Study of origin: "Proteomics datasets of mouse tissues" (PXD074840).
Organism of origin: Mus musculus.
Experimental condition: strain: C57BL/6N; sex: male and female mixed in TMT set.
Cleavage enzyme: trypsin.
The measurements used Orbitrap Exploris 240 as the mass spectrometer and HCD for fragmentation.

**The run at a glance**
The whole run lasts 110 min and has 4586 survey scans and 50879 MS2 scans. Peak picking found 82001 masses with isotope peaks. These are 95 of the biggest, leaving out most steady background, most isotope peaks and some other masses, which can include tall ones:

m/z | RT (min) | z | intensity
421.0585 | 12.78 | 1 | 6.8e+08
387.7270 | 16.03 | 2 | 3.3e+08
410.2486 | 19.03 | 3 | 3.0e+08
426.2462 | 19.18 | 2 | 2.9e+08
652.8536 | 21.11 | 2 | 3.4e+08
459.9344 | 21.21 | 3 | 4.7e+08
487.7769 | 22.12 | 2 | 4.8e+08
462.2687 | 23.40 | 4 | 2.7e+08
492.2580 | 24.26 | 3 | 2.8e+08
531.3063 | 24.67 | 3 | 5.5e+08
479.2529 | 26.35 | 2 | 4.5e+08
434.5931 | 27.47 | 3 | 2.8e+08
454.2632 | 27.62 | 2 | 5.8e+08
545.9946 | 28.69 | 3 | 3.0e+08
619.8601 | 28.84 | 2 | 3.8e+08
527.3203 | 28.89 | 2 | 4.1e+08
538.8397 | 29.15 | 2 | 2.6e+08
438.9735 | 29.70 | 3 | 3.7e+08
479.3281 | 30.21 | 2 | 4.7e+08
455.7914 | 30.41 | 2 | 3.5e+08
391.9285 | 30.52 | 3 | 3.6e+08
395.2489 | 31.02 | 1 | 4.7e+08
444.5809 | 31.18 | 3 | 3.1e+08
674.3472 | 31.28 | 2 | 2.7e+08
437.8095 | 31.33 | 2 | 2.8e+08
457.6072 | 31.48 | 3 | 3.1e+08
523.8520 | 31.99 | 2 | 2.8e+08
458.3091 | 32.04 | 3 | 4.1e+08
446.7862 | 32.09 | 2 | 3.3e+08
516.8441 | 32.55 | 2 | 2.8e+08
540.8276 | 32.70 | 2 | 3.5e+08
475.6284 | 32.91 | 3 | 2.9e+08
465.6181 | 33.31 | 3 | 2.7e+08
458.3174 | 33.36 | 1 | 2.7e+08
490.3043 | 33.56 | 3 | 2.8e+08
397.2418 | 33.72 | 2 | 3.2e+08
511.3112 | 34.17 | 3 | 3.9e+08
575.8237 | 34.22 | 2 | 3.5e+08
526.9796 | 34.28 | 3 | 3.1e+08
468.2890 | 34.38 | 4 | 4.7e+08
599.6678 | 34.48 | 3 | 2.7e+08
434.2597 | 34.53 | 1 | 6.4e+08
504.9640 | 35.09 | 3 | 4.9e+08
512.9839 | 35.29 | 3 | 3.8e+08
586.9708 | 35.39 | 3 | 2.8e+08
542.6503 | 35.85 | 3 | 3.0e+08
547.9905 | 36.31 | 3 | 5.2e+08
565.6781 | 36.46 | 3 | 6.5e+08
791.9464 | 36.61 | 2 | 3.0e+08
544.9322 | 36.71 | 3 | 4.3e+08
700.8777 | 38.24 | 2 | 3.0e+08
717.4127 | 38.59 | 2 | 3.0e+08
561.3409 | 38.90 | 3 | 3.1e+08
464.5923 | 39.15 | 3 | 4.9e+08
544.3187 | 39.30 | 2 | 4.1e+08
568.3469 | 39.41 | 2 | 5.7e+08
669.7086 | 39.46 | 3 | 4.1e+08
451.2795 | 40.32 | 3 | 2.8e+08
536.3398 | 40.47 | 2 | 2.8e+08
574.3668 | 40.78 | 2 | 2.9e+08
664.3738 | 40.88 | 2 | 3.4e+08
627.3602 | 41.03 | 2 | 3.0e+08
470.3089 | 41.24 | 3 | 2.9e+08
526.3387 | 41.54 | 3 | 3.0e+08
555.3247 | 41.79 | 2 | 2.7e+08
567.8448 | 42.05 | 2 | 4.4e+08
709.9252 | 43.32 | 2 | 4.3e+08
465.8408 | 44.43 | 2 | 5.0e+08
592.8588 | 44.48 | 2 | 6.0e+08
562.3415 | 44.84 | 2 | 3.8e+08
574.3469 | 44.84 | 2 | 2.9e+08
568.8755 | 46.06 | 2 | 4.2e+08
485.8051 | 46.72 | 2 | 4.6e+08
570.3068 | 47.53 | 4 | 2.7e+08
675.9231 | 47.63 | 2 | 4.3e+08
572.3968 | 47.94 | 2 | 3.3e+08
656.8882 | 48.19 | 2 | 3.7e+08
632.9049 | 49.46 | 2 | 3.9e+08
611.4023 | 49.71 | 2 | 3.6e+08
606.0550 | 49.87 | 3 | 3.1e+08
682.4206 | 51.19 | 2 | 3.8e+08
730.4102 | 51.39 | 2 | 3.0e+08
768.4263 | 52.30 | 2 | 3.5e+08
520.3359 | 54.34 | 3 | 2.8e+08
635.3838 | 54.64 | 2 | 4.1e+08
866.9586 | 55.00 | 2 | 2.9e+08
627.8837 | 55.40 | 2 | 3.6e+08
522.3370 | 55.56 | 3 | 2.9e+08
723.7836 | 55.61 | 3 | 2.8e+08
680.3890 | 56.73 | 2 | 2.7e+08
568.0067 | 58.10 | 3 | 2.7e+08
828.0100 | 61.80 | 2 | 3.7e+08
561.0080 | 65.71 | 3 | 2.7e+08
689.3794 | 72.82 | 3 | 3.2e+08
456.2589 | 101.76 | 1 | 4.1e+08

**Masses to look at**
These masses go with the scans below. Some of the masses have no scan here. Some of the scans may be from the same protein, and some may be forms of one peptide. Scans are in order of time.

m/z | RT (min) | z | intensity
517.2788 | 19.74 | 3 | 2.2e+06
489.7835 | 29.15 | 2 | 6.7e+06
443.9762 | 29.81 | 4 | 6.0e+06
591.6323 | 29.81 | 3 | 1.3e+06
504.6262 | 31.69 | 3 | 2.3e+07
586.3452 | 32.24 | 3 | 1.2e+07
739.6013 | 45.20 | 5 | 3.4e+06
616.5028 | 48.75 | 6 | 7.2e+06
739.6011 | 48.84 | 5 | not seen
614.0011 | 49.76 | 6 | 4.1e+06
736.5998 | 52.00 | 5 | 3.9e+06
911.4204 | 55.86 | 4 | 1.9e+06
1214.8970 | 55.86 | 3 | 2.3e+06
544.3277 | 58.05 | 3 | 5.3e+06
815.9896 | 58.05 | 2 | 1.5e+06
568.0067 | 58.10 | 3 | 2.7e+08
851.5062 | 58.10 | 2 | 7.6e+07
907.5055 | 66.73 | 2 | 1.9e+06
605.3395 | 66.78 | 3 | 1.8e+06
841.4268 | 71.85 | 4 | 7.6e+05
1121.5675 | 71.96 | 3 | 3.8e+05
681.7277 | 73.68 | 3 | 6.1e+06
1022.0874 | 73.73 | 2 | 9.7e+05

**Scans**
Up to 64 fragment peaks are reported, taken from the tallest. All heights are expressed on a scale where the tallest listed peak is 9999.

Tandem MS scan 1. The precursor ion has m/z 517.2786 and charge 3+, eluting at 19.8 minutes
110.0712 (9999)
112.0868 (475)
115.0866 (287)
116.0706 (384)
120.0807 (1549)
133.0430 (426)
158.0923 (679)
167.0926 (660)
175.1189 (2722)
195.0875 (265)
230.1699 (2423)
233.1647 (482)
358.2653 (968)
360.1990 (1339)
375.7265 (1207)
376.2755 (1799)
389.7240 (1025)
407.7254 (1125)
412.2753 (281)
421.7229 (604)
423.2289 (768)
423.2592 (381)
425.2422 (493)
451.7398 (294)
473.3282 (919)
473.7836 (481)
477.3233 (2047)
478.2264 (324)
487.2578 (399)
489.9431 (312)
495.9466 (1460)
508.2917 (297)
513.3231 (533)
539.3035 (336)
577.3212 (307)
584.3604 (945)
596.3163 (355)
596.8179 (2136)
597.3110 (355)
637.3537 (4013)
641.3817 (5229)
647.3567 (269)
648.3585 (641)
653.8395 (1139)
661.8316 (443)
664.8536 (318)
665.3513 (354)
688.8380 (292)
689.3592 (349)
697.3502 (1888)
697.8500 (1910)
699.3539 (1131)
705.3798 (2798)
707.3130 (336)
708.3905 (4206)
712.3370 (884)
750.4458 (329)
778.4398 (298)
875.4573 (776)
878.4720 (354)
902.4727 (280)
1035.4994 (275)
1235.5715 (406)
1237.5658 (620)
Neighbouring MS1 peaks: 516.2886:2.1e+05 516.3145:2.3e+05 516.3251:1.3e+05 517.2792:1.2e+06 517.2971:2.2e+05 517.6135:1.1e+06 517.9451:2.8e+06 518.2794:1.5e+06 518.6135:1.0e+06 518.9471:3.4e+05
Peak annotations: 376.28 (y1), 477.32 (y2), 637.35 (y3), 708.39 (y4), 423.23 (y5^2), 902.47 (y6), 451.74 (y6^2), 487.26 (y7^2), 577.32 (b3), 648.36 (b4), 705.38 (b5), 421.72 (b6^2), 358.27 (y1-H2O), 412.28 (b2-CH4SO), 513.32 (b3-CH4SO), 584.36 (b4-CH4SO), 641.38 (b5-CH4SO), 778.44 (b6-CH4SO), 495.95 (parent-CH4SO^3), 110.07 (H immonium), 133.04 (C(cam) immonium), 230.17 (whole tag)
ID: (tmt)-M(ox)VTAGHAC(cam)TK(tmt) 99%

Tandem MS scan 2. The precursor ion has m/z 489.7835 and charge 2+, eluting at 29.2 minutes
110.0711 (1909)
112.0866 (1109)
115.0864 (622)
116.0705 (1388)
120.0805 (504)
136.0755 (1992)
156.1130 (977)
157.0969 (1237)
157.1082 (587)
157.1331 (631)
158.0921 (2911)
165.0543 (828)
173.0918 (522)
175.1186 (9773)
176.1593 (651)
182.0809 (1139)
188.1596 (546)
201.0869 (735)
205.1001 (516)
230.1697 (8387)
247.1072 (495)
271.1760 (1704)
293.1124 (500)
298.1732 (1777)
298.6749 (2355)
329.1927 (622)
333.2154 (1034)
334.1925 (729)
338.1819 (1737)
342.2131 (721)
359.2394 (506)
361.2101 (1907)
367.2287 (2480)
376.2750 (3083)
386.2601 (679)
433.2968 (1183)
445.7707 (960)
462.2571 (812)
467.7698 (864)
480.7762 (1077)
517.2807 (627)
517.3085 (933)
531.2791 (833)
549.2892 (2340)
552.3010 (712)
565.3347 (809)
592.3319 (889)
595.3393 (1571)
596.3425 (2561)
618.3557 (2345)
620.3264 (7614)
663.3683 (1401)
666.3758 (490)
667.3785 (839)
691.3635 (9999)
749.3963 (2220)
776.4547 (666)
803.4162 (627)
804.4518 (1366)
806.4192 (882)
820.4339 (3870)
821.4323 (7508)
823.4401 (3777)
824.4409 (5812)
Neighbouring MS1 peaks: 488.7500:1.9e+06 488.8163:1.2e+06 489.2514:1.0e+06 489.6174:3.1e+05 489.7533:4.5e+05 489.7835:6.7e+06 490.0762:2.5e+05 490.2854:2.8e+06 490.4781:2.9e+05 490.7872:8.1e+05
Peak annotations: 175.12 (y1), 359.24 (y3), 517.31 (y5), 618.36 (y6), 361.21 (b1), 462.26 (b2), 549.29 (b3), 620.33 (b4), 691.36 (b5), 804.45 (b6), 157.11 (y1-H2O), 158.09 (y1-NH3), 271.18 (y2-NH3), 342.21 (y3-NH3), 531.28 (b3-H2O), 333.22 (a1), 592.33 (a4), 663.37 (a5), 776.45 (a6), 480.78 (parent-H2O^2), 112.09 (R-NH3 immonium), 230.17 (whole tag)
ID: (tmt)-MTSAALR 99%

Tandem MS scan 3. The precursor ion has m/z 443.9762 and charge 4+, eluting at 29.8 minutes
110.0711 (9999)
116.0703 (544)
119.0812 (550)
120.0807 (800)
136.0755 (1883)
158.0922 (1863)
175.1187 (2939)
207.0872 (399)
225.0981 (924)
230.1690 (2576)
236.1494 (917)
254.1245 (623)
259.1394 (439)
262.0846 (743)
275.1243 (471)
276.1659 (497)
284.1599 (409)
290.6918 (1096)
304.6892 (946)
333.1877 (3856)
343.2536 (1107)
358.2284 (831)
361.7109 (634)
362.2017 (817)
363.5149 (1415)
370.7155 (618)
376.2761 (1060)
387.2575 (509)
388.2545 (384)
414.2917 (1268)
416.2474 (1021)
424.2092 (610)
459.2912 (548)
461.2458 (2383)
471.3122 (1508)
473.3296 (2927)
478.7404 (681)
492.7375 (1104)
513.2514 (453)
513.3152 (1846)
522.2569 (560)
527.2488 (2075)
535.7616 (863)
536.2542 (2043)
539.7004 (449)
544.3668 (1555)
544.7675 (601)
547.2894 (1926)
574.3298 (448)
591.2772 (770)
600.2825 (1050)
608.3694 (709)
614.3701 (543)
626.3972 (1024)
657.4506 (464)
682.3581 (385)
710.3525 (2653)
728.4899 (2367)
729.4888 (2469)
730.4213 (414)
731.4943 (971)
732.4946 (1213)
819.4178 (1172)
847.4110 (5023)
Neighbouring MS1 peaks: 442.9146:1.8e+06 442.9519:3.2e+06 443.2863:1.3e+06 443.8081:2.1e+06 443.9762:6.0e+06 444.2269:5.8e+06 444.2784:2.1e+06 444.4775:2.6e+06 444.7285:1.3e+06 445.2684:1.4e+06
Peak annotations: 175.12 (y1), 276.17 (y2), 333.19 (y3), 461.25 (y4), 574.33 (y5), 416.25 (b1), 547.29 (b2), 710.35 (b3), 847.41 (b4), 424.21 (b4^2), 492.74 (b5^2), 536.25 (b6^2), 600.28 (b7^2), 158.09 (y1-NH3), 259.14 (y2-NH3), 527.25 (b6-H2O^2), 591.28 (b7-H2O^2), 388.25 (a1), 682.36 (a3), 819.42 (a4), 207.09 (HS-H2O internal), 225.10 (HS internal), 275.12 (HH internal), 110.07 (H immonium), 136.08 (Y immonium), 230.17 (whole tag)
ID: (tmt)-WMYHHSQLQGTR 99%

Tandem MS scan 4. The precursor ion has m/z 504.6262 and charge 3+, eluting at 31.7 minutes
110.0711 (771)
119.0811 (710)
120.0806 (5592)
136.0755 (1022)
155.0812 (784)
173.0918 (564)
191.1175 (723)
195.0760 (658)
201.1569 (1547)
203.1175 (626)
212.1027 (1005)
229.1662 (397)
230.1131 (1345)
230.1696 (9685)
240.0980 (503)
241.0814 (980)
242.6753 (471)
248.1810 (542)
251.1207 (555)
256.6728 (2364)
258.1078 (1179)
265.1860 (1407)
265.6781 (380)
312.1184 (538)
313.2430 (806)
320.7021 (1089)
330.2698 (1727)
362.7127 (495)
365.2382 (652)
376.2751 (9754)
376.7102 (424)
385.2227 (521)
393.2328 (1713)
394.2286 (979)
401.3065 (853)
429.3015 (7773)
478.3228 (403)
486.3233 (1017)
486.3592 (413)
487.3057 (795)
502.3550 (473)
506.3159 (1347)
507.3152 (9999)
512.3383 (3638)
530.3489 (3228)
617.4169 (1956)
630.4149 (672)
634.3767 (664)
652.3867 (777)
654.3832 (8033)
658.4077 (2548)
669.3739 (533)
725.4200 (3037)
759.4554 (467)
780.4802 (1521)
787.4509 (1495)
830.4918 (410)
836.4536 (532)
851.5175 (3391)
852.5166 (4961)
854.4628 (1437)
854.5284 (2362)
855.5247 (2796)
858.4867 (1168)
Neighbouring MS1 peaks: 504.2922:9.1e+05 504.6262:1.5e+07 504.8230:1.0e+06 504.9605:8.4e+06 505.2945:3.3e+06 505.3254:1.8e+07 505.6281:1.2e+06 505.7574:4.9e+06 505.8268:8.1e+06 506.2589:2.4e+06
Peak annotations: 376.28 (y1), 507.32 (y2), 654.38 (y3), 725.42 (y4), 854.46 (y5), 429.30 (b2), 530.35 (b3), 265.68 (b3^2), 658.41 (b4), 787.45 (b5), 394.23 (b5^2), 858.49 (b6), 836.45 (y5-H2O), 512.34 (b3-H2O), 256.67 (b3-H2O^2), 320.70 (b4-H2O^2), 385.22 (b5-H2O^2), 330.27 (a1), 401.31 (a2), 502.36 (a3), 630.41 (a4), 759.46 (a5), 830.49 (a6), 155.08 (AT-H2O internal), 173.09 (AT internal), 212.10 (TQ-H2O internal), 230.11 (TQ internal), 240.10 (QE-H2O internal), 258.11 (QE internal), 120.08 (F immonium), 230.17 (whole tag)
ID: K(tmt)ATQEAFMK(tmt) 95%

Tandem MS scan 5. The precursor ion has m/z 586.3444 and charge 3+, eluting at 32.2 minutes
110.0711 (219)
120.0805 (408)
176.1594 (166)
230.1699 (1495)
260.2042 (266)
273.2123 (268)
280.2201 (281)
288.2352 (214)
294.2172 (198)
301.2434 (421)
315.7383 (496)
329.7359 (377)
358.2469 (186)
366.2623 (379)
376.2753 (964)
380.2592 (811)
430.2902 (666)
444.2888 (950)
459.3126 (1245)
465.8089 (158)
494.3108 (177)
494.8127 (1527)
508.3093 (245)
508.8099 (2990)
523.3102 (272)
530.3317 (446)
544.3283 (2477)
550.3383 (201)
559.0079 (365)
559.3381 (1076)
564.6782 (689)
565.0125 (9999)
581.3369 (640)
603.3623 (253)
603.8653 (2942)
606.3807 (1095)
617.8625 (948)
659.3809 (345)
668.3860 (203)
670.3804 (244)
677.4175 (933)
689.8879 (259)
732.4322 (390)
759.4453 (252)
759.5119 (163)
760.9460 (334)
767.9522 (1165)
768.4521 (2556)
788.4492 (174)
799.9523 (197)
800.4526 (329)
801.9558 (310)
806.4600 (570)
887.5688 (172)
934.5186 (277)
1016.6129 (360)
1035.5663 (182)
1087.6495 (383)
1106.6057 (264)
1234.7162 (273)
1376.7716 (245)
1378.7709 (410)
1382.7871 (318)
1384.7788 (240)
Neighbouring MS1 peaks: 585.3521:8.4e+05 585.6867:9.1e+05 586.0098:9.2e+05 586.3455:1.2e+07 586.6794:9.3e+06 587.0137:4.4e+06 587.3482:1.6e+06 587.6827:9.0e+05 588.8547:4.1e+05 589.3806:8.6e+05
Peak annotations: 376.28 (y1), 523.31 (y2), 670.38 (y3), 294.22 (b1^2), 329.74 (b2^2), 759.51 (b3), 380.26 (b3^2), 887.57 (b4), 444.29 (b4^2), 1016.61 (b5), 508.81 (b5^2), 1087.65 (b6), 544.33 (b6^2), 1234.72 (b7), 617.86 (b7^2), 459.31 (y2-CH4SO), 606.38 (y3-CH4SO), 677.42 (y4-CH4SO), 806.46 (y5-CH4SO), 934.52 (y6-CH4SO), 1035.57 (y7-CH4SO), 1106.61 (y8-CH4SO), 565.01 (parent-CH4SO^3), 120.08 (F immonium), 230.17 (whole tag)
ID: (tmt)-K(tmt)ATQEAFM(ox)K(tmt) 99%

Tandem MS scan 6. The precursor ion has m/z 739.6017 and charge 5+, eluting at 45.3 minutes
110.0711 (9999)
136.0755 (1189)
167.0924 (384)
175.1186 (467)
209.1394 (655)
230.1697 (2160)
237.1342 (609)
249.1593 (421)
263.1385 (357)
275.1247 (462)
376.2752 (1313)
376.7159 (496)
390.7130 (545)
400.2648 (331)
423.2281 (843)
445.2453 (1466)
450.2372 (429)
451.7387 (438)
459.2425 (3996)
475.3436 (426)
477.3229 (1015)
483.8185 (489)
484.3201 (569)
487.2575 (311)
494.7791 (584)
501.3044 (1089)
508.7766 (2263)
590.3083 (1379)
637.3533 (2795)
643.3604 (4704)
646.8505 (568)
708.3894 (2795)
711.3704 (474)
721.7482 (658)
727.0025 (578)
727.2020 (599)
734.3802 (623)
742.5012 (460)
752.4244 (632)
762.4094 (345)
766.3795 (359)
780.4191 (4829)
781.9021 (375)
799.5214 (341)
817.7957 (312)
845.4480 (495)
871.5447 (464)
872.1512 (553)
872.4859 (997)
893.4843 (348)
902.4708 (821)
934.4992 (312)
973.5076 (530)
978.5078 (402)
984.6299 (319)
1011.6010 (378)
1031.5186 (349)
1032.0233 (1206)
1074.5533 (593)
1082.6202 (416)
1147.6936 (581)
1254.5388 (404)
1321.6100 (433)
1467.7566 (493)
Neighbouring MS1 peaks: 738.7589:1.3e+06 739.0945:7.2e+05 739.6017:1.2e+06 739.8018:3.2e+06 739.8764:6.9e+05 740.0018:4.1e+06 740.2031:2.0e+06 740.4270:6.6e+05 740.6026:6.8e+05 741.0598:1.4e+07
Against scan 1, the neutral mass is about 2144.16 Da heavier. Shared peaks include that scan's y1, y2, y3, y4, y5^2, y6, y6^2 and y7^2.
Peak annotations: 376.28 (y1), 477.32 (y2), 637.35 (y3), 708.39 (y4), 845.45 (y5), 423.23 (y5^2), 902.47 (y6), 451.74 (y6^2), 973.51 (y7), 487.26 (y7^2), 1074.55 (y8), 766.38 (y12^2), 893.48 (y20^3), 643.36 (b4), 780.42 (b5), 390.71 (b5^2), 459.24 (b6^2), 508.78 (b7^2), 590.31 (b8^2), 646.85 (b9^2), 711.37 (b10^2), 721.75 (b15^3), 1467.76 (y12-CH4SO), 734.38 (y12-CH4SO^2), 762.41 (b5-H2O), 450.24 (b6-H2O^2), 752.42 (a5), 209.14 (HV-CO internal), 237.13 (HV internal), 263.14 (VY internal), 275.12 (HH internal), 110.07 (H immonium), 136.08 (Y immonium), 230.17 (whole tag)
ID: (tmt)-ALNDHHVYLEGTLLK(tmt)PNM(ox)VTAGHAC(cam)TK(tmt) 99%

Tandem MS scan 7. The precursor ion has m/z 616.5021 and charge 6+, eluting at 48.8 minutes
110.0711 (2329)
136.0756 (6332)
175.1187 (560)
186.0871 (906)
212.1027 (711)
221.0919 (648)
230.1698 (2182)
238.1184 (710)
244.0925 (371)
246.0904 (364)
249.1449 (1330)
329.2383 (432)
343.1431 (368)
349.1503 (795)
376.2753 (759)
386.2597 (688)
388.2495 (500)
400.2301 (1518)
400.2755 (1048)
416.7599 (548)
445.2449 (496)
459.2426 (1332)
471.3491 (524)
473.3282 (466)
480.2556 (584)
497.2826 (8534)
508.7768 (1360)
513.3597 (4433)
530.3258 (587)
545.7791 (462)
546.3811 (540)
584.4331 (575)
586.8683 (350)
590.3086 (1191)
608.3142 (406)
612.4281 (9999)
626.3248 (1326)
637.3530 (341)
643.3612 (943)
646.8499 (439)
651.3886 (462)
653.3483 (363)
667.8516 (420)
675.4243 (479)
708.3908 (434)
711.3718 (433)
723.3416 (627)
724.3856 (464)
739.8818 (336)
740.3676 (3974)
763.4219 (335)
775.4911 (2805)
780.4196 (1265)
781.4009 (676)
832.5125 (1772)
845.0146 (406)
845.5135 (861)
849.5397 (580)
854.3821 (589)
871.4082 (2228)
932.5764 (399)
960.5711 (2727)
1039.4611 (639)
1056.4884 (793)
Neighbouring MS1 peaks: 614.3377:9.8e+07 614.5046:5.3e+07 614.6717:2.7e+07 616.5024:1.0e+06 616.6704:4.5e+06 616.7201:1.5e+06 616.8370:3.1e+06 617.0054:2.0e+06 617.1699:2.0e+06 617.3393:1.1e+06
The same neutral mass as scan 6, at another charge, but 4 min later. The peaks in common include that scan's b6^2, b7^2, b8^2, b9^2, b10^2, y1, y3 and y4.
Peak annotations: 376.28 (y1), 637.35 (y3), 708.39 (y4), 643.36 (b4), 780.42 (b5), 459.24 (b6^2), 508.78 (b7^2), 590.31 (b8^2), 646.85 (b9^2), 711.37 (b10^2), 739.88 (b11^2), 781.40 (b12-H2O^2), 584.43 (LLK(tmt) internal), 110.07 (H immonium), 136.08 (Y immonium), 230.17 (whole tag)
ID: (tmt)-ALNDHHVYLEGTLLK(tmt)PNM(ox)VTAGHAC(cam)TK(tmt) 90%

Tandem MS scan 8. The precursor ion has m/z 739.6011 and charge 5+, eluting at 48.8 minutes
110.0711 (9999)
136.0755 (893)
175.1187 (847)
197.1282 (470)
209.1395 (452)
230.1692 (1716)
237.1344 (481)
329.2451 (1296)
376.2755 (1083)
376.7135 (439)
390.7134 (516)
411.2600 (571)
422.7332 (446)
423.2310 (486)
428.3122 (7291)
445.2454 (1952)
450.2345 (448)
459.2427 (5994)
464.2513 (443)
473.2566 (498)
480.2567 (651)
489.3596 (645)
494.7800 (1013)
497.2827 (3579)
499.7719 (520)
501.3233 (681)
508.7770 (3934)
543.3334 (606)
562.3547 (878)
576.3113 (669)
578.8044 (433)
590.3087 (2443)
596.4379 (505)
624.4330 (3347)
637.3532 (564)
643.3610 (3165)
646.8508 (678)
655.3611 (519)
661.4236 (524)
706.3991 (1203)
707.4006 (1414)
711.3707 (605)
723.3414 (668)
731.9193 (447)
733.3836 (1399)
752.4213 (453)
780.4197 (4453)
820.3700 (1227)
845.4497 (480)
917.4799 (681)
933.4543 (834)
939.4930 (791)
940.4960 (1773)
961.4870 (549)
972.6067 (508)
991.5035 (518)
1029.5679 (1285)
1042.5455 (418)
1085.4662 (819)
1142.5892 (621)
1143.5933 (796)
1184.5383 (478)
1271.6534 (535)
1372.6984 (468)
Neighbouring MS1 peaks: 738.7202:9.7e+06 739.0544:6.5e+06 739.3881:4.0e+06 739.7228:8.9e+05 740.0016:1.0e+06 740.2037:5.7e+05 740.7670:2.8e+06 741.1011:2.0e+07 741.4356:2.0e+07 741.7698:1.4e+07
The same neutral mass as scan 7, in a different charge state and at about the same time. Recurring here: that scan's b5, b6^2, b7^2, b8^2, b9^2, b10^2, y1 and y3.
Peak annotations: 376.28 (y1), 637.35 (y3), 845.45 (y5), 423.23 (y5^2), 643.36 (b4), 780.42 (b5), 390.71 (b5^2), 917.48 (b6), 459.24 (b6^2), 508.78 (b7^2), 590.31 (b8^2), 646.85 (b9^2), 711.37 (b10^2), 578.80 (y9-NH3^2), 450.23 (b6-H2O^2), 499.77 (b7-H2O^2), 752.42 (a5), 209.14 (HV-CO internal), 237.13 (HV internal), 110.07 (H immonium), 136.08 (Y immonium), 230.17 (whole tag)
ID: (tmt)-ALNDHHVYLEGTLLK(tmt)PNM(ox)VTAGHAC(cam)TK(tmt) 90%

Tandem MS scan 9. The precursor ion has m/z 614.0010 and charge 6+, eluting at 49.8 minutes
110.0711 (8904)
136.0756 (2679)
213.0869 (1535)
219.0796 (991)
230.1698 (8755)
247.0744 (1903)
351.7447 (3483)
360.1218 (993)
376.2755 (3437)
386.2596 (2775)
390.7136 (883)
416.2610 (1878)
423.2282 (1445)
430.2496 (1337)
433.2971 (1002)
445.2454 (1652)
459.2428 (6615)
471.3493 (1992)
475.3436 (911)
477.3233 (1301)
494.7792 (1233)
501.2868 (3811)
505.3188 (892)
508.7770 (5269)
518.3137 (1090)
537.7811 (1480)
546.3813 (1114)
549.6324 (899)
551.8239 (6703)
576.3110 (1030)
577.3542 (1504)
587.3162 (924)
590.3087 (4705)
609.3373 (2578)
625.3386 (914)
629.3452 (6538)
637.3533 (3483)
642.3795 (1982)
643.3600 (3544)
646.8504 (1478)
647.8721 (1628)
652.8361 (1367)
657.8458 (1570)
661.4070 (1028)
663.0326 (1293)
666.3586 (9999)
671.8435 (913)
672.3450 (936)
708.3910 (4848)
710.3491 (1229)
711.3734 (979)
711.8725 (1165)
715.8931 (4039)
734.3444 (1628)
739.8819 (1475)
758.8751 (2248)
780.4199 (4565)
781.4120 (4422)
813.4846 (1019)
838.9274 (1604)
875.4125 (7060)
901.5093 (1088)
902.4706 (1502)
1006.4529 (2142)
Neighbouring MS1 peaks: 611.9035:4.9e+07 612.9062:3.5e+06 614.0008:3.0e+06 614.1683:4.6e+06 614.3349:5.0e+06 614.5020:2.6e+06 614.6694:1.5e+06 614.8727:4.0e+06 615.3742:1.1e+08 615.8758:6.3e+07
Relative to scan 7, this peptide measures about 15.01 Da lighter. Shared peaks include scan 7's b7^2, b8^2, b9^2, b10^2, b11^2, y1, y3 and y4.
Peak annotations: 376.28 (y1), 477.32 (y2), 637.35 (y3), 708.39 (y4), 423.23 (y5^2), 902.47 (y6), 537.78 (y8^2), 587.32 (y9^2), 652.84 (y10^2), 710.35 (y11^2), 758.88 (y12^2), 625.34 (y13^3), 663.03 (y14^3), 643.36 (b4), 780.42 (b5), 390.71 (b5^2), 459.24 (b6^2), 508.78 (b7^2), 590.31 (b8^2), 646.85 (b9^2), 711.37 (b10^2), 739.88 (b11^2), 213.09 (PN(deam) internal), 219.08 (N(deam)M-CO internal), 247.07 (N(deam)M internal), 471.35 (LK(tmt) internal), 110.07 (H immonium), 136.08 (Y immonium), 230.17 (whole tag), 711.87 (b10^2 iso1)
ID: (tmt)-ALNDHHVYLEGTLLK(tmt)PN(deam)MVTAGHAC(cam)TK(tmt) 98%

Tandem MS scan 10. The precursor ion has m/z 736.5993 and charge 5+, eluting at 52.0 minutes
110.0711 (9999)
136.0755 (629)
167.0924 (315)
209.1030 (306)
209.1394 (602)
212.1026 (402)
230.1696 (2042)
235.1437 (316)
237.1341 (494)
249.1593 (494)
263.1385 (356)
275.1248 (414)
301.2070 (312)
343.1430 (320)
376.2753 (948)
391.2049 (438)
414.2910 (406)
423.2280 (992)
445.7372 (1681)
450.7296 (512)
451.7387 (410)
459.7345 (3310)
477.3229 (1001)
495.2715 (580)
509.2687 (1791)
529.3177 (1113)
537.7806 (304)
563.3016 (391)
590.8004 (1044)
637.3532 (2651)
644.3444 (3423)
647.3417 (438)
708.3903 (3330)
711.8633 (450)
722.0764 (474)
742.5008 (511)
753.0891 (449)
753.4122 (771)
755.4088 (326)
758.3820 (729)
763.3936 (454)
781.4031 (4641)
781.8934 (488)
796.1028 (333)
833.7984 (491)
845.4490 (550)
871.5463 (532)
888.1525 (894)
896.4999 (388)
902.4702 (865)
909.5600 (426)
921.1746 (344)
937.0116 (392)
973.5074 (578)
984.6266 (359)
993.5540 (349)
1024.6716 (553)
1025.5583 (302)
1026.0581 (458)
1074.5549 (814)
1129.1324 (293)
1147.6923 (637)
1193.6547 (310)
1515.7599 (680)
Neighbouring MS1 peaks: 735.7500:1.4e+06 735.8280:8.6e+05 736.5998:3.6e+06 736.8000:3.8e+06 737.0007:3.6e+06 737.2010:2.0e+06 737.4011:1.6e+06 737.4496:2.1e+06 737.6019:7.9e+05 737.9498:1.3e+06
The same neutral mass as scan 9, at another charge, but 2 min later. A modification may sit on another residue here, which would move the fragments between the two sites. Recurring here: that scan's y1, y2, y3, y4, y5^2, y6 and y8^2.
Peak annotations: 376.28 (y1), 477.32 (y2), 637.35 (y3), 708.39 (y4), 845.45 (y5), 423.23 (y5^2), 902.47 (y6), 451.74 (y6^2), 973.51 (y7), 1074.55 (y8), 537.78 (y8^2), 1515.76 (y12), 758.38 (y12^2), 937.01 (y13^2), 993.55 (y14^2), 1129.13 (y17^2), 753.09 (y17^3), 1193.65 (y18^2), 796.10 (y18^3), 833.80 (y19^3), 888.15 (y20^3), 921.17 (y21^3), 301.21 (b1), 414.29 (b2), 529.32 (b3), 644.34 (b4), 781.40 (b5), 391.20 (b5^2), 459.73 (b6^2), 509.27 (b7^2), 590.80 (b8^2), 647.34 (b9^2), 711.86 (b10^2), 722.08 (b15^3), 763.39 (b5-H2O), 450.73 (b6-H2O^2), 781.89 (b12-H2O^2), 753.41 (a5), 209.10 (HA internal), 209.14 (HV-CO internal), 212.10 (PN internal), 235.14 (VY-CO internal), 237.13 (HV internal), 263.14 (VY internal), 275.12 (HH internal), 343.14 (PNM internal), 110.07 (H immonium), 136.08 (Y immonium), 230.17 (whole tag)
ID: (tmt)-ALN(deam)DHHVYLEGTLLK(tmt)PNMVTAGHAC(cam)TK(tmt) 99%

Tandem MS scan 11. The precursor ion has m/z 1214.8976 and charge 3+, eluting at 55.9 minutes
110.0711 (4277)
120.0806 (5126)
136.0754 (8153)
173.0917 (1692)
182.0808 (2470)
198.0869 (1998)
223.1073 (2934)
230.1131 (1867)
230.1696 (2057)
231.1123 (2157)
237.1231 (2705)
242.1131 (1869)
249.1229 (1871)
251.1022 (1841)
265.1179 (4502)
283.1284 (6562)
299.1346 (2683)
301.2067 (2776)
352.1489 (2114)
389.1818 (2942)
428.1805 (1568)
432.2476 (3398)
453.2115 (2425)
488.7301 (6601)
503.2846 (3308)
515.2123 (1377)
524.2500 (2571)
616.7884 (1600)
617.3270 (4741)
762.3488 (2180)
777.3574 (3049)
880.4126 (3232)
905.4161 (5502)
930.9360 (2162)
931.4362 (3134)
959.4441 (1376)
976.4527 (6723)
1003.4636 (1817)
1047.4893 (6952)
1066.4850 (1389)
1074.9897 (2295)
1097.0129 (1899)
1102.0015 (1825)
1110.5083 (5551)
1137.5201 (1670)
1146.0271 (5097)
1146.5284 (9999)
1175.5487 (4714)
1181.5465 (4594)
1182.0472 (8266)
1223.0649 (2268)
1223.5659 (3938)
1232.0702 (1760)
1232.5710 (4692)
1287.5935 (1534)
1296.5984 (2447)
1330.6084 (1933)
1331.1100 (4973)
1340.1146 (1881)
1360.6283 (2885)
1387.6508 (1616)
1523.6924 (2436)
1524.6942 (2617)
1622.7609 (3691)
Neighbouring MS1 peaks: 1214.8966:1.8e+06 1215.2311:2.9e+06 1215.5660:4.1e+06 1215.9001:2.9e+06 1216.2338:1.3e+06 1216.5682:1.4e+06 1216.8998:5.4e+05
Peak annotations: 182.08 (y1), 283.13 (y2), 301.21 (b1), 432.25 (b2), 503.28 (b3), 617.33 (b4), 777.36 (b5), 905.42 (b6), 976.45 (b7), 1047.49 (b8), 1175.55 (b9), 1232.57 (b10), 1360.63 (b11), 1523.69 (b12), 1622.76 (b13), 880.41 (b14^2), 930.94 (b15^2), 959.44 (b16^2), 1074.99 (b19^2), 1110.51 (b20^2), 1146.03 (b21^2), 1181.55 (b22^2), 1232.07 (b23^2), 265.12 (y2-H2O), 428.18 (y3-H2O), 515.21 (y4-H2O), 1066.49 (b19-NH3^2), 1102.00 (b20-NH3^2), 1137.52 (b21-NH3^2), 1223.06 (b23-H2O^2), 1223.57 (b23-NH3^2), 1287.59 (b24-NH3^2), 1330.61 (b25-H2O^2), 1331.11 (b25-NH3^2), 1387.65 (b26-NH3^2), 173.09 (AT internal), 223.11 (SY-CO internal), 230.11 (TQ internal), 231.11 (FT-H2O internal), 249.12 (FT internal), 251.10 (SY internal), 352.15 (SYT internal), 110.07 (H immonium), 120.08 (F immonium), 136.08 (Y immonium), 230.17 (whole tag), 931.44 (b15^2 iso1), 1146.53 (b21^2 iso1), 1182.05 (b22^2 iso1), 1524.69 (b12 iso1)
ID: (tmt)-AMANC(cam)QAAQGQYVHTGSSGAAATQSLFTASYTY 99%

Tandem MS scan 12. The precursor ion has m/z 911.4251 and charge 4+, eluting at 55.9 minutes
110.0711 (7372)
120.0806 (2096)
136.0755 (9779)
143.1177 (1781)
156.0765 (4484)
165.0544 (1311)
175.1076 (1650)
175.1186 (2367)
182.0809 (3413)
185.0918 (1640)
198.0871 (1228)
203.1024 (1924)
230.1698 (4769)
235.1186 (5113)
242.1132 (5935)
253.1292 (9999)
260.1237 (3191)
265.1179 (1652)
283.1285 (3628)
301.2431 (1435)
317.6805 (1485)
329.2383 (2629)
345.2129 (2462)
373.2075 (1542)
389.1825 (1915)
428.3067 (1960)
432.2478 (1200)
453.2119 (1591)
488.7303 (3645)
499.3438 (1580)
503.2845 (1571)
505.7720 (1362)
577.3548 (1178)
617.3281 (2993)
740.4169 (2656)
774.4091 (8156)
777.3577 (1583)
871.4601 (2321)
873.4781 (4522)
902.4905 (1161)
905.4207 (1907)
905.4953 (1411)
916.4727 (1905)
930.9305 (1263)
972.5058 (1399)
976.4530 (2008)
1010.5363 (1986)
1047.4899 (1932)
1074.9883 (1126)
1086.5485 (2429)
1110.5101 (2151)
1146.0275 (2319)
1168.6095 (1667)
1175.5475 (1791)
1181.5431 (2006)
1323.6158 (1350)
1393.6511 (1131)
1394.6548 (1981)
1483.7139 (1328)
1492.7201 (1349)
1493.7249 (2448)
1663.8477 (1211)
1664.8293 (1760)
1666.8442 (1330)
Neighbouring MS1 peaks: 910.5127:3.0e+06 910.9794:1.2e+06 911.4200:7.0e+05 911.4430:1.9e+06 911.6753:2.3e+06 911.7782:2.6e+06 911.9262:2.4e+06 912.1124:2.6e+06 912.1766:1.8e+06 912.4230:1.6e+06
The same neutral mass as scan 11, at another charge and at about the same time. The peaks in common include that scan's b9, b15^2, b19^2, b20^2, b21^2, b22^2, y1 and y2.
Peak annotations: 182.08 (y1), 283.13 (y2), 432.25 (b2), 503.28 (b3), 617.33 (b4), 777.36 (b5), 905.42 (b6), 976.45 (b7), 1047.49 (b8), 1175.55 (b9), 930.93 (b15^2), 1074.99 (b19^2), 1110.51 (b20^2), 1146.03 (b21^2), 1181.54 (b22^2), 265.12 (y2-H2O), 242.11 (TAS-H2O internal), 260.12 (TAS internal), 110.07 (H immonium), 120.08 (F immonium), 136.08 (Y immonium), 230.17 (whole tag)
ID: (tmt)-AMANC(cam)QAAQGQYVHTGSSGAAATQSLFTASYTY 90%
Likely co-fragmented peptide: (tmt)-VVAFSGDNPASLAGMR [z=2] - 175.12 (y1), 428.31 (b2), 499.34 (b3), 905.50 (b7), 1393.65 (y14), 1492.72 (y15)

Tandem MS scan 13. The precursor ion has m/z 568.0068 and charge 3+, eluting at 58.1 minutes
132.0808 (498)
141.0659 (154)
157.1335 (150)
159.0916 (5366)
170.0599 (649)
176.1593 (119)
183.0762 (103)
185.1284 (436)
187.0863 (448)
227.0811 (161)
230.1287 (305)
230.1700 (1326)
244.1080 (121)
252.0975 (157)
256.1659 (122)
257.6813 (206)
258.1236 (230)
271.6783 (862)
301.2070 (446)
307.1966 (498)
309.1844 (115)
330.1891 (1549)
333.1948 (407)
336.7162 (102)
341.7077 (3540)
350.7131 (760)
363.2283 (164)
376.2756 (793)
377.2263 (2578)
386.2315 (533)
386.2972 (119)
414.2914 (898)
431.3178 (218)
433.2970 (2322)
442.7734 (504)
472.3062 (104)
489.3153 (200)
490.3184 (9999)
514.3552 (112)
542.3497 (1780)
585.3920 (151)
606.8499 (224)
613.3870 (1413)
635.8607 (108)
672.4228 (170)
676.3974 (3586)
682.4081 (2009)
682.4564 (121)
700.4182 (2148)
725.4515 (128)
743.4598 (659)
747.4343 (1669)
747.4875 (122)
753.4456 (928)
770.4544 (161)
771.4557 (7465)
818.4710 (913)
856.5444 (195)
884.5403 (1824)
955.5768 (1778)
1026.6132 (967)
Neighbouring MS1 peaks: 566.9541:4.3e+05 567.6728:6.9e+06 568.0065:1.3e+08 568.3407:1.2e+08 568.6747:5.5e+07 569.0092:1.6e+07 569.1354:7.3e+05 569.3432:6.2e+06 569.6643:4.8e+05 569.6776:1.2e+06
Peak annotations: 376.28 (y1), 433.30 (y2), 490.32 (y3), 676.40 (y4), 747.43 (y5), 818.47 (y6), 301.21 (b1), 414.29 (b2), 542.35 (b3), 613.39 (b4), 700.42 (b5), 771.46 (b6), 884.54 (b7), 955.58 (b8), 1026.61 (b9), 472.31 (y3-H2O), 330.19 (y4-NH3^2), 635.86 (y11-H2O^2), 682.41 (b5-H2O), 753.45 (b6-H2O), 386.30 (a2), 514.36 (a3), 585.39 (a4), 672.42 (a5), 743.46 (a6), 856.54 (a7), 157.13 (AL-CO internal), 185.13 (AL internal), 230.13 (AW-CO internal), 244.11 (WG internal), 256.17 (ALA internal), 258.12 (AW internal), 159.09 (W immonium), 230.17 (whole tag)
ID: (tmt)-ALQASALAAWGGK(tmt) 99%

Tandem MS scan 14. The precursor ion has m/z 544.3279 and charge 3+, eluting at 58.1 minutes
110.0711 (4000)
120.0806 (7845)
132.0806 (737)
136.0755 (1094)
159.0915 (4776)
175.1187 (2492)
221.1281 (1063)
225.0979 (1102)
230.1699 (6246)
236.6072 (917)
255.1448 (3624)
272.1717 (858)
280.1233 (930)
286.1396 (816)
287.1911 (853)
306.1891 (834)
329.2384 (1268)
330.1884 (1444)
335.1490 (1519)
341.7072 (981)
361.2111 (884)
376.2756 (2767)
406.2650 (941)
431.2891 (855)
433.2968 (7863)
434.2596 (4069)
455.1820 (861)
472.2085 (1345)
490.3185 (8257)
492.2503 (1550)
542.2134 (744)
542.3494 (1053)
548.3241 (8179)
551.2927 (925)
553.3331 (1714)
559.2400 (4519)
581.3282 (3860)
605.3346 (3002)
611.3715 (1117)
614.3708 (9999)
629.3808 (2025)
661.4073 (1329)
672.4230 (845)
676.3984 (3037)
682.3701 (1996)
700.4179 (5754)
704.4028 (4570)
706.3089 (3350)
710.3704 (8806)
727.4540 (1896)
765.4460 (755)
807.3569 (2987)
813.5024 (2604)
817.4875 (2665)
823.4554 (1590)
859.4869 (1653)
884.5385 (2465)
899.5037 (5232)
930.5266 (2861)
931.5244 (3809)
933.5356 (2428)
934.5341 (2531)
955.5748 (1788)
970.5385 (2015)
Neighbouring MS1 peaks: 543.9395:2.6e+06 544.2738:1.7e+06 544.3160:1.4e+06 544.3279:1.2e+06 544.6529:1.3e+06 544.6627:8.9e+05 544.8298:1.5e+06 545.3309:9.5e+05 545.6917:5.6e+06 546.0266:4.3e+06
Relative to scan 13, this peptide measures about 71.04 Da lighter. Shared peaks include that scan's y1, y2, y3 and y4. Moved by the same mass: scan 13's b4 to 542.35 (b3 here), b5 to 629.38 (b4 here), b6 to 700.42 (b5 here), b7 to 813.50 (b6 here), b8 to 884.54 (b7 here).
Peak annotations: 376.28 (y1), 433.30 (y2), 490.32 (y3), 676.40 (y4), 542.35 (b3), 629.38 (b4), 700.42 (b5), 813.50 (b6), 884.54 (b7), 955.57 (b8), 330.19 (y4-NH3^2), 611.37 (b4-H2O), 672.42 (a5), 159.09 (W immonium), 230.17 (whole tag)
ID: (tmt)-LQASALAAWGGK(tmt) 99%

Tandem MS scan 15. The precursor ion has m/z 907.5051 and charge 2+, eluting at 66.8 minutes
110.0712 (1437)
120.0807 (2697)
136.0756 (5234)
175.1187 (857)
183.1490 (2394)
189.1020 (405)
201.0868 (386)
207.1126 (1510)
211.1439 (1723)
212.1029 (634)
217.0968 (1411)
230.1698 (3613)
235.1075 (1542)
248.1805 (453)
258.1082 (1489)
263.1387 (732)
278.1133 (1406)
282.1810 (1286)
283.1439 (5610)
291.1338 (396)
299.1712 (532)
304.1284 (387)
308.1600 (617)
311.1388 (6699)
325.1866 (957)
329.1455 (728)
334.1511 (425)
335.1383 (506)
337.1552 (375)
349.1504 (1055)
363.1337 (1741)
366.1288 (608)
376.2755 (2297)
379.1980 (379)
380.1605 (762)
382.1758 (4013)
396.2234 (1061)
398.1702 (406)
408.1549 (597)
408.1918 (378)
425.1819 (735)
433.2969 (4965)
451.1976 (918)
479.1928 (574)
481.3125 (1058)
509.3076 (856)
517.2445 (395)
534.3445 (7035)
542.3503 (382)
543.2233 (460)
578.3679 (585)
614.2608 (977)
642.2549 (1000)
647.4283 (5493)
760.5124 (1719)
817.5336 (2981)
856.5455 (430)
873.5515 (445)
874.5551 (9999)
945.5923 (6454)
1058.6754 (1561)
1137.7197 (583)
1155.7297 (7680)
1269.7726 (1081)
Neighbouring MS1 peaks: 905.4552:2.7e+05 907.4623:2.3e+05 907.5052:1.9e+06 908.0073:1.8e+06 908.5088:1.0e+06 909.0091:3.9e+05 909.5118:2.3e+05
Peak annotations: 376.28 (y1), 433.30 (y2), 534.34 (y3), 647.43 (y4), 760.51 (y5), 817.53 (y6), 874.56 (y7), 945.59 (y8), 1058.68 (y9), 1155.73 (y10), 578.37 (y10^2), 1269.77 (y11), 311.14 (b2), 382.18 (b3), 856.55 (y7-H2O), 1137.72 (y10-H2O), 642.25 (b5-NH3), 283.14 (a2), 183.15 (PL-CO internal), 207.11 (YA-CO internal), 211.14 (PL internal), 212.10 (NP internal), 235.11 (YA internal), 278.11 (YN internal), 282.18 (PLA internal), 299.17 (LAGG internal), 325.19 (NPL internal), 349.15 (AYN internal), 396.22 (NPLA internal), 398.17 (YAY internal), 509.31 (PLAGGL internal), 120.08 (F immonium), 136.08 (Y immonium), 230.17 (whole tag)
ID: FYAYNPLAGGLLTGK(tmt) 99%

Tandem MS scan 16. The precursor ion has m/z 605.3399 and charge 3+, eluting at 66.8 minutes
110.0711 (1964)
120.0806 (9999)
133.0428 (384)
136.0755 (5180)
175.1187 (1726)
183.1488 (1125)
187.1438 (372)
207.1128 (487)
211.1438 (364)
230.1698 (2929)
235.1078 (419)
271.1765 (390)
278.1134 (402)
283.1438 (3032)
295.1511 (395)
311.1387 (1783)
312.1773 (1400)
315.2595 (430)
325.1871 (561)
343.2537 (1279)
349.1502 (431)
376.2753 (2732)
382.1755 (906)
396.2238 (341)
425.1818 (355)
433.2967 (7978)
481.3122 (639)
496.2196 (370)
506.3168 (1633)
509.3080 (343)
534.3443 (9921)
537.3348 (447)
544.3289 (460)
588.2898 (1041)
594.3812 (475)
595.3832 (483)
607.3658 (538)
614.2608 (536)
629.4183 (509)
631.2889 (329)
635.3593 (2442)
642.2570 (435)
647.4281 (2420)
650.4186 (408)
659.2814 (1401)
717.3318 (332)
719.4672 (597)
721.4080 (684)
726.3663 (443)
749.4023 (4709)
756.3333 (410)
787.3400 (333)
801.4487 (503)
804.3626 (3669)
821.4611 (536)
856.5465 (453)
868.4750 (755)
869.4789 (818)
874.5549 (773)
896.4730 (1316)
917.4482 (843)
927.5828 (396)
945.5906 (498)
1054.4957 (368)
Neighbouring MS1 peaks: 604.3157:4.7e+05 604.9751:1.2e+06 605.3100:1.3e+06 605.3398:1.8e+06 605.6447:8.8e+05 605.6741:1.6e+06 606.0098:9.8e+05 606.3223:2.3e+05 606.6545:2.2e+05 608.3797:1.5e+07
The same neutral mass as scan 15, in a different charge state and at about the same time. The peaks in common include that scan's b2, b3, y1, y2, y3, y4, y7 and y8.
Peak annotations: 376.28 (y1), 433.30 (y2), 534.34 (y3), 647.43 (y4), 874.55 (y7), 945.59 (y8), 311.14 (b2), 382.18 (b3), 659.28 (b5), 756.33 (b6), 1054.50 (b10), 629.42 (y4-H2O), 856.55 (y7-H2O), 927.58 (y8-H2O), 642.26 (b5-NH3), 283.14 (a2), 631.29 (a5), 183.15 (PL-CO internal), 207.11 (YA-CO internal), 211.14 (PL internal), 235.11 (YA internal), 278.11 (YN internal), 325.19 (NPL internal), 349.15 (AYN internal), 396.22 (NPLA internal), 509.31 (PLAGGL internal), 120.08 (F immonium), 136.08 (Y immonium), 230.17 (whole tag)
ID: FYAYNPLAGGLLTGK(tmt) 99%

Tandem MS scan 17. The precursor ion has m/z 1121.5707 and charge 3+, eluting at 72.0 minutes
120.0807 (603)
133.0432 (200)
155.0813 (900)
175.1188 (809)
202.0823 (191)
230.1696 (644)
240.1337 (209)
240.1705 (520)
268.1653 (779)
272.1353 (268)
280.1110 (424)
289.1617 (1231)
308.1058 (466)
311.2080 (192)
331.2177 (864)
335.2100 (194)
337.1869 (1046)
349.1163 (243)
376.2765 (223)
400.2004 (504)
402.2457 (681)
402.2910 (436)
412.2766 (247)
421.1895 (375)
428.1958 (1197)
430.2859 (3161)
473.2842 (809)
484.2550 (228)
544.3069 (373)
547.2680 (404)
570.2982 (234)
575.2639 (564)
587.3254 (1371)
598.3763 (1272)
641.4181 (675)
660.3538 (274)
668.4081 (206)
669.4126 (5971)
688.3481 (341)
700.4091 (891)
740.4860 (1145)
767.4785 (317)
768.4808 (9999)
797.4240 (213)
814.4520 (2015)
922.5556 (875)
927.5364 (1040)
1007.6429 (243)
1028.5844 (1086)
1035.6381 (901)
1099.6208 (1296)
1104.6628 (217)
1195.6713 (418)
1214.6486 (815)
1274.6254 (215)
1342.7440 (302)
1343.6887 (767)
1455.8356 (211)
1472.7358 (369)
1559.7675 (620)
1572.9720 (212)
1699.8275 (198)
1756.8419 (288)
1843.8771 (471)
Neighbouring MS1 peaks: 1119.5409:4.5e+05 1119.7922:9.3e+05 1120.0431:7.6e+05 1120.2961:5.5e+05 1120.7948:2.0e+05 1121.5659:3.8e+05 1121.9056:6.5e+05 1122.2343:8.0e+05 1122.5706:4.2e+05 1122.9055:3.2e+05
Peak annotations: 175.12 (y1), 289.16 (y2), 402.25 (y3), 473.28 (y4), 587.33 (y5), 700.41 (y6), 814.45 (y7), 927.54 (y8), 1028.58 (y9), 1099.62 (y10), 1214.65 (y11), 1343.69 (y12), 1472.74 (y13), 1559.77 (y14), 331.22 (b1), 430.29 (b2), 598.38 (b4), 669.41 (b5), 768.48 (b6), 922.56 (b8), 1035.64 (b9), 1195.67 (b10), 1342.74 (b11), 272.14 (y2-NH3), 570.30 (y5-NH3), 797.42 (y7-NH3), 1699.83 (y16-CH4SO), 1756.84 (y17-CH4SO), 1843.88 (y18-CH4SO), 412.28 (b2-H2O), 402.29 (a2), 641.42 (a5), 740.49 (a6), 1007.64 (a9), 155.08 (PG internal), 202.08 (SGG internal), 240.13 (PAA internal), 268.17 (VPA internal), 280.11 (C(cam)F-CO internal), 308.11 (C(cam)F internal), 349.12 (SGGM(ox) internal), 421.19 (IC(cam)F internal), 428.20 (PGIC(cam) internal), 575.26 (PGIC(cam)F internal), 688.35 (PGIC(cam)FL internal), 120.08 (F immonium), 133.04 (C(cam) immonium), 230.17 (whole tag)
ID: (tmt)-TVPAAVPGIC(cam)FLSGGM(ox)SEEDATLNLNAINR 99%

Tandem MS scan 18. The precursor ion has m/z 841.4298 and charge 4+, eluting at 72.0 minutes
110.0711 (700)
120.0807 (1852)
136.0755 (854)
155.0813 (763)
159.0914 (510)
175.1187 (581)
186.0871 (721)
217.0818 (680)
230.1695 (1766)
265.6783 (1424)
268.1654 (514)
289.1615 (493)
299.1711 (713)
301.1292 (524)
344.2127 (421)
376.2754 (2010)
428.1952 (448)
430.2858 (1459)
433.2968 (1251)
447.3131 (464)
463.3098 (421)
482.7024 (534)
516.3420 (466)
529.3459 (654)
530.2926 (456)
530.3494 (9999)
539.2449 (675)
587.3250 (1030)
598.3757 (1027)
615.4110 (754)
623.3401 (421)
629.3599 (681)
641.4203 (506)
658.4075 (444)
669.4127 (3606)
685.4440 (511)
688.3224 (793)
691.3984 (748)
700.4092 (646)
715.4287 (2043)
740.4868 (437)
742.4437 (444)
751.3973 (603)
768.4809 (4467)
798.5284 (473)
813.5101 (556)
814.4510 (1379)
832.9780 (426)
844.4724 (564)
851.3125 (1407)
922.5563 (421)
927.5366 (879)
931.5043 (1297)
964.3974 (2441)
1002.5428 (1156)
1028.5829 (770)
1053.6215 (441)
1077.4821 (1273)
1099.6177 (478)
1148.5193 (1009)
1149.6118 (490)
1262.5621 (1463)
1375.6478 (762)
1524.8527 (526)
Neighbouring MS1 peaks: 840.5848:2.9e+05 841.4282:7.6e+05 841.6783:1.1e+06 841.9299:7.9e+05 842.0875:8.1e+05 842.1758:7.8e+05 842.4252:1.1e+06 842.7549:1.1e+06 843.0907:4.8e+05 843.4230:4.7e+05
The same neutral mass as scan 17, at another charge and at about the same time. Shared peaks include scan 17's y1, y2, y5, y6, y7, y8, y9 and y10.
Peak annotations: 175.12 (y1), 289.16 (y2), 587.33 (y5), 700.41 (y6), 814.45 (y7), 927.54 (y8), 1028.58 (y9), 1099.62 (y10), 430.29 (b2), 598.38 (b4), 669.41 (b5), 768.48 (b6), 922.56 (b8), 1524.85 (b13-H2O), 641.42 (a5), 740.49 (a6), 268.17 (VPA internal), 299.17 (LNA internal), 428.20 (PGIC(cam) internal), 120.08 (F immonium), 230.17 (whole tag)
ID: (tmt)-TVPAAVPGIC(cam)FLSGGM(ox)SEEDATLNLNAINR 90%

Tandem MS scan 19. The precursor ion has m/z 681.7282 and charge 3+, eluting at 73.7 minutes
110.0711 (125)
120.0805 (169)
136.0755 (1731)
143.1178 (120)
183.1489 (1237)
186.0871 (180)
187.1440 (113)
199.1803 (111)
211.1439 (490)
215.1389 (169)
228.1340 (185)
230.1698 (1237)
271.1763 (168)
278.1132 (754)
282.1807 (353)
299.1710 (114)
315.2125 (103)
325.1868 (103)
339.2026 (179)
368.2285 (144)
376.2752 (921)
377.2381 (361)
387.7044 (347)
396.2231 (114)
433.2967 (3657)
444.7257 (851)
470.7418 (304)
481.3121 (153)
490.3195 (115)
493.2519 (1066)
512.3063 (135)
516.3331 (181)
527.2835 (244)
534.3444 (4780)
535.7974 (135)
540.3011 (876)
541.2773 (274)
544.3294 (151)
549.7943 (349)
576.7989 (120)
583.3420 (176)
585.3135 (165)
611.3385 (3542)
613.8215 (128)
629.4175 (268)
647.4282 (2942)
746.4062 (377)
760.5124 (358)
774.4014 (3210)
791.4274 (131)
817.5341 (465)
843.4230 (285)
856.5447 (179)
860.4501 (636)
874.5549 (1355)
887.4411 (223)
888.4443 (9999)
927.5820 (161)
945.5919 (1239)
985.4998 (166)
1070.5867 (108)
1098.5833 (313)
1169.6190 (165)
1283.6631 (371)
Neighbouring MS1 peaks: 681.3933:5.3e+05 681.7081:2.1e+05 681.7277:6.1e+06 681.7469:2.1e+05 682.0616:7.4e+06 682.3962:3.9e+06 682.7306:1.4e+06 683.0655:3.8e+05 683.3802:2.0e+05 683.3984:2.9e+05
Against scan 16, this peptide measures about 229.16 Da heavier. Recurring here: that scan's y1, y2, y3, y4, y7 and y8. Shifted by that mass: that scan's b2 to 540.30, b3 to 611.34, b5 to 888.44, b6 to 985.50, b10 to 1283.66.
Peak annotations: 376.28 (y1), 433.30 (y2), 534.34 (y3), 647.43 (y4), 760.51 (y5), 817.53 (y6), 874.55 (y7), 945.59 (y8), 377.24 (b1), 540.30 (b2), 611.34 (b3), 774.40 (b4), 888.44 (b5), 985.50 (b6), 1098.58 (b7), 1169.62 (b8), 1283.66 (b10), 516.33 (y3-H2O), 629.42 (y4-H2O), 315.21 (y4-H2O^2), 856.54 (y7-H2O), 927.58 (y8-H2O), 512.31 (a2), 583.34 (a3), 746.41 (a4), 860.45 (a5), 1070.59 (a7), 183.15 (PL-CO internal), 186.09 (AGG internal), 187.14 (LT-CO internal), 211.14 (PL internal), 215.14 (LT internal), 228.13 (GGL internal), 278.11 (YN internal), 282.18 (PLA internal), 299.17 (LAGG internal), 325.19 (NPL internal), 339.20 (PLAG internal), 396.22 (NPLA internal), 120.08 (F immonium), 136.08 (Y immonium), 230.17 (whole tag)
ID: (tmt)-FYAYNPLAGGLLTGK(tmt) 99%

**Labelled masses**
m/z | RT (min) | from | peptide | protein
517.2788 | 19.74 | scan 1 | (tmt)-M(ox)VTAGHAC(cam)TK(tmt) | Aldob
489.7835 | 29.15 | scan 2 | (tmt)-MTSAALR | Akr7a2
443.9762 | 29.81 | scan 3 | (tmt)-WMYHHSQLQGTR | Akr7a2
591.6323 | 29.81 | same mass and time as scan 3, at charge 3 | (tmt)-WMYHHSQLQGTR | Akr7a2
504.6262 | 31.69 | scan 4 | K(tmt)ATQEAFMK(tmt) | Aldob
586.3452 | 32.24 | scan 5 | (tmt)-K(tmt)ATQEAFM(ox)K(tmt) | Aldob
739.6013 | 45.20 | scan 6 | (tmt)-ALNDHHVYLEGTLLK(tmt)PNM(ox)VTAGHAC(cam)TK(tmt) | Aldob
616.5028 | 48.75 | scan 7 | (tmt)-ALNDHHVYLEGTLLK(tmt)PNM(ox)VTAGHAC(cam)TK(tmt) | Aldob
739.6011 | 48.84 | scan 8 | (tmt)-ALNDHHVYLEGTLLK(tmt)PNM(ox)VTAGHAC(cam)TK(tmt) | Aldob
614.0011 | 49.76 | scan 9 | (tmt)-ALNDHHVYLEGTLLK(tmt)PN(deam)MVTAGHAC(cam)TK(tmt) | Aldob
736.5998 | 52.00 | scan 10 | (tmt)-ALN(deam)DHHVYLEGTLLK(tmt)PNMVTAGHAC(cam)TK(tmt) | Aldob
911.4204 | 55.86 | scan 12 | (tmt)-AMANC(cam)QAAQGQYVHTGSSGAAATQSLFTASYTY | Aldob
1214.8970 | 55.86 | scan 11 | (tmt)-AMANC(cam)QAAQGQYVHTGSSGAAATQSLFTASYTY | Aldob
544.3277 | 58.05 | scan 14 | (tmt)-LQASALAAWGGK(tmt) | Aldob
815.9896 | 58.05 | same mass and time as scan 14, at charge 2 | (tmt)-LQASALAAWGGK(tmt) | Aldob
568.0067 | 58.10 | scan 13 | (tmt)-ALQASALAAWGGK(tmt) | Aldob
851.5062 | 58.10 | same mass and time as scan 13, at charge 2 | (tmt)-ALQASALAAWGGK(tmt) | Aldob
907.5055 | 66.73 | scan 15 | FYAYNPLAGGLLTGK(tmt) | Akr7a2
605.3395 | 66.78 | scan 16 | FYAYNPLAGGLLTGK(tmt) | Akr7a2
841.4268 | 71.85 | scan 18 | (tmt)-TVPAAVPGIC(cam)FLSGGM(ox)SEEDATLNLNAINR | Aldob
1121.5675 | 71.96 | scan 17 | (tmt)-TVPAAVPGIC(cam)FLSGGM(ox)SEEDATLNLNAINR | Aldob
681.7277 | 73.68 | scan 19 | (tmt)-FYAYNPLAGGLLTGK(tmt) | Akr7a2
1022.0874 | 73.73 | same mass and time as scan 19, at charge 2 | (tmt)-FYAYNPLAGGLLTGK(tmt) | Akr7a2

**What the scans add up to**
- Scans 1, 4, 5, 6, 7, 8, 9, 10, 11, 12, 13, 14, 17 and 18: 7 peptides of Fructose-bisphosphate aldolase B (Aldob, Q91Y97). These scans cover residues 216-242, 260-289, 305-317, 322-330 and 332-364 of its 364 residues.
- Scans 2, 3, 15, 16 and 19: 3 peptides of Aflatoxin B1 aldehyde reductase member 2 (Akr7a2, Q8CG76). These scans cover residues 230-244 and 299-317 of its 367 residues.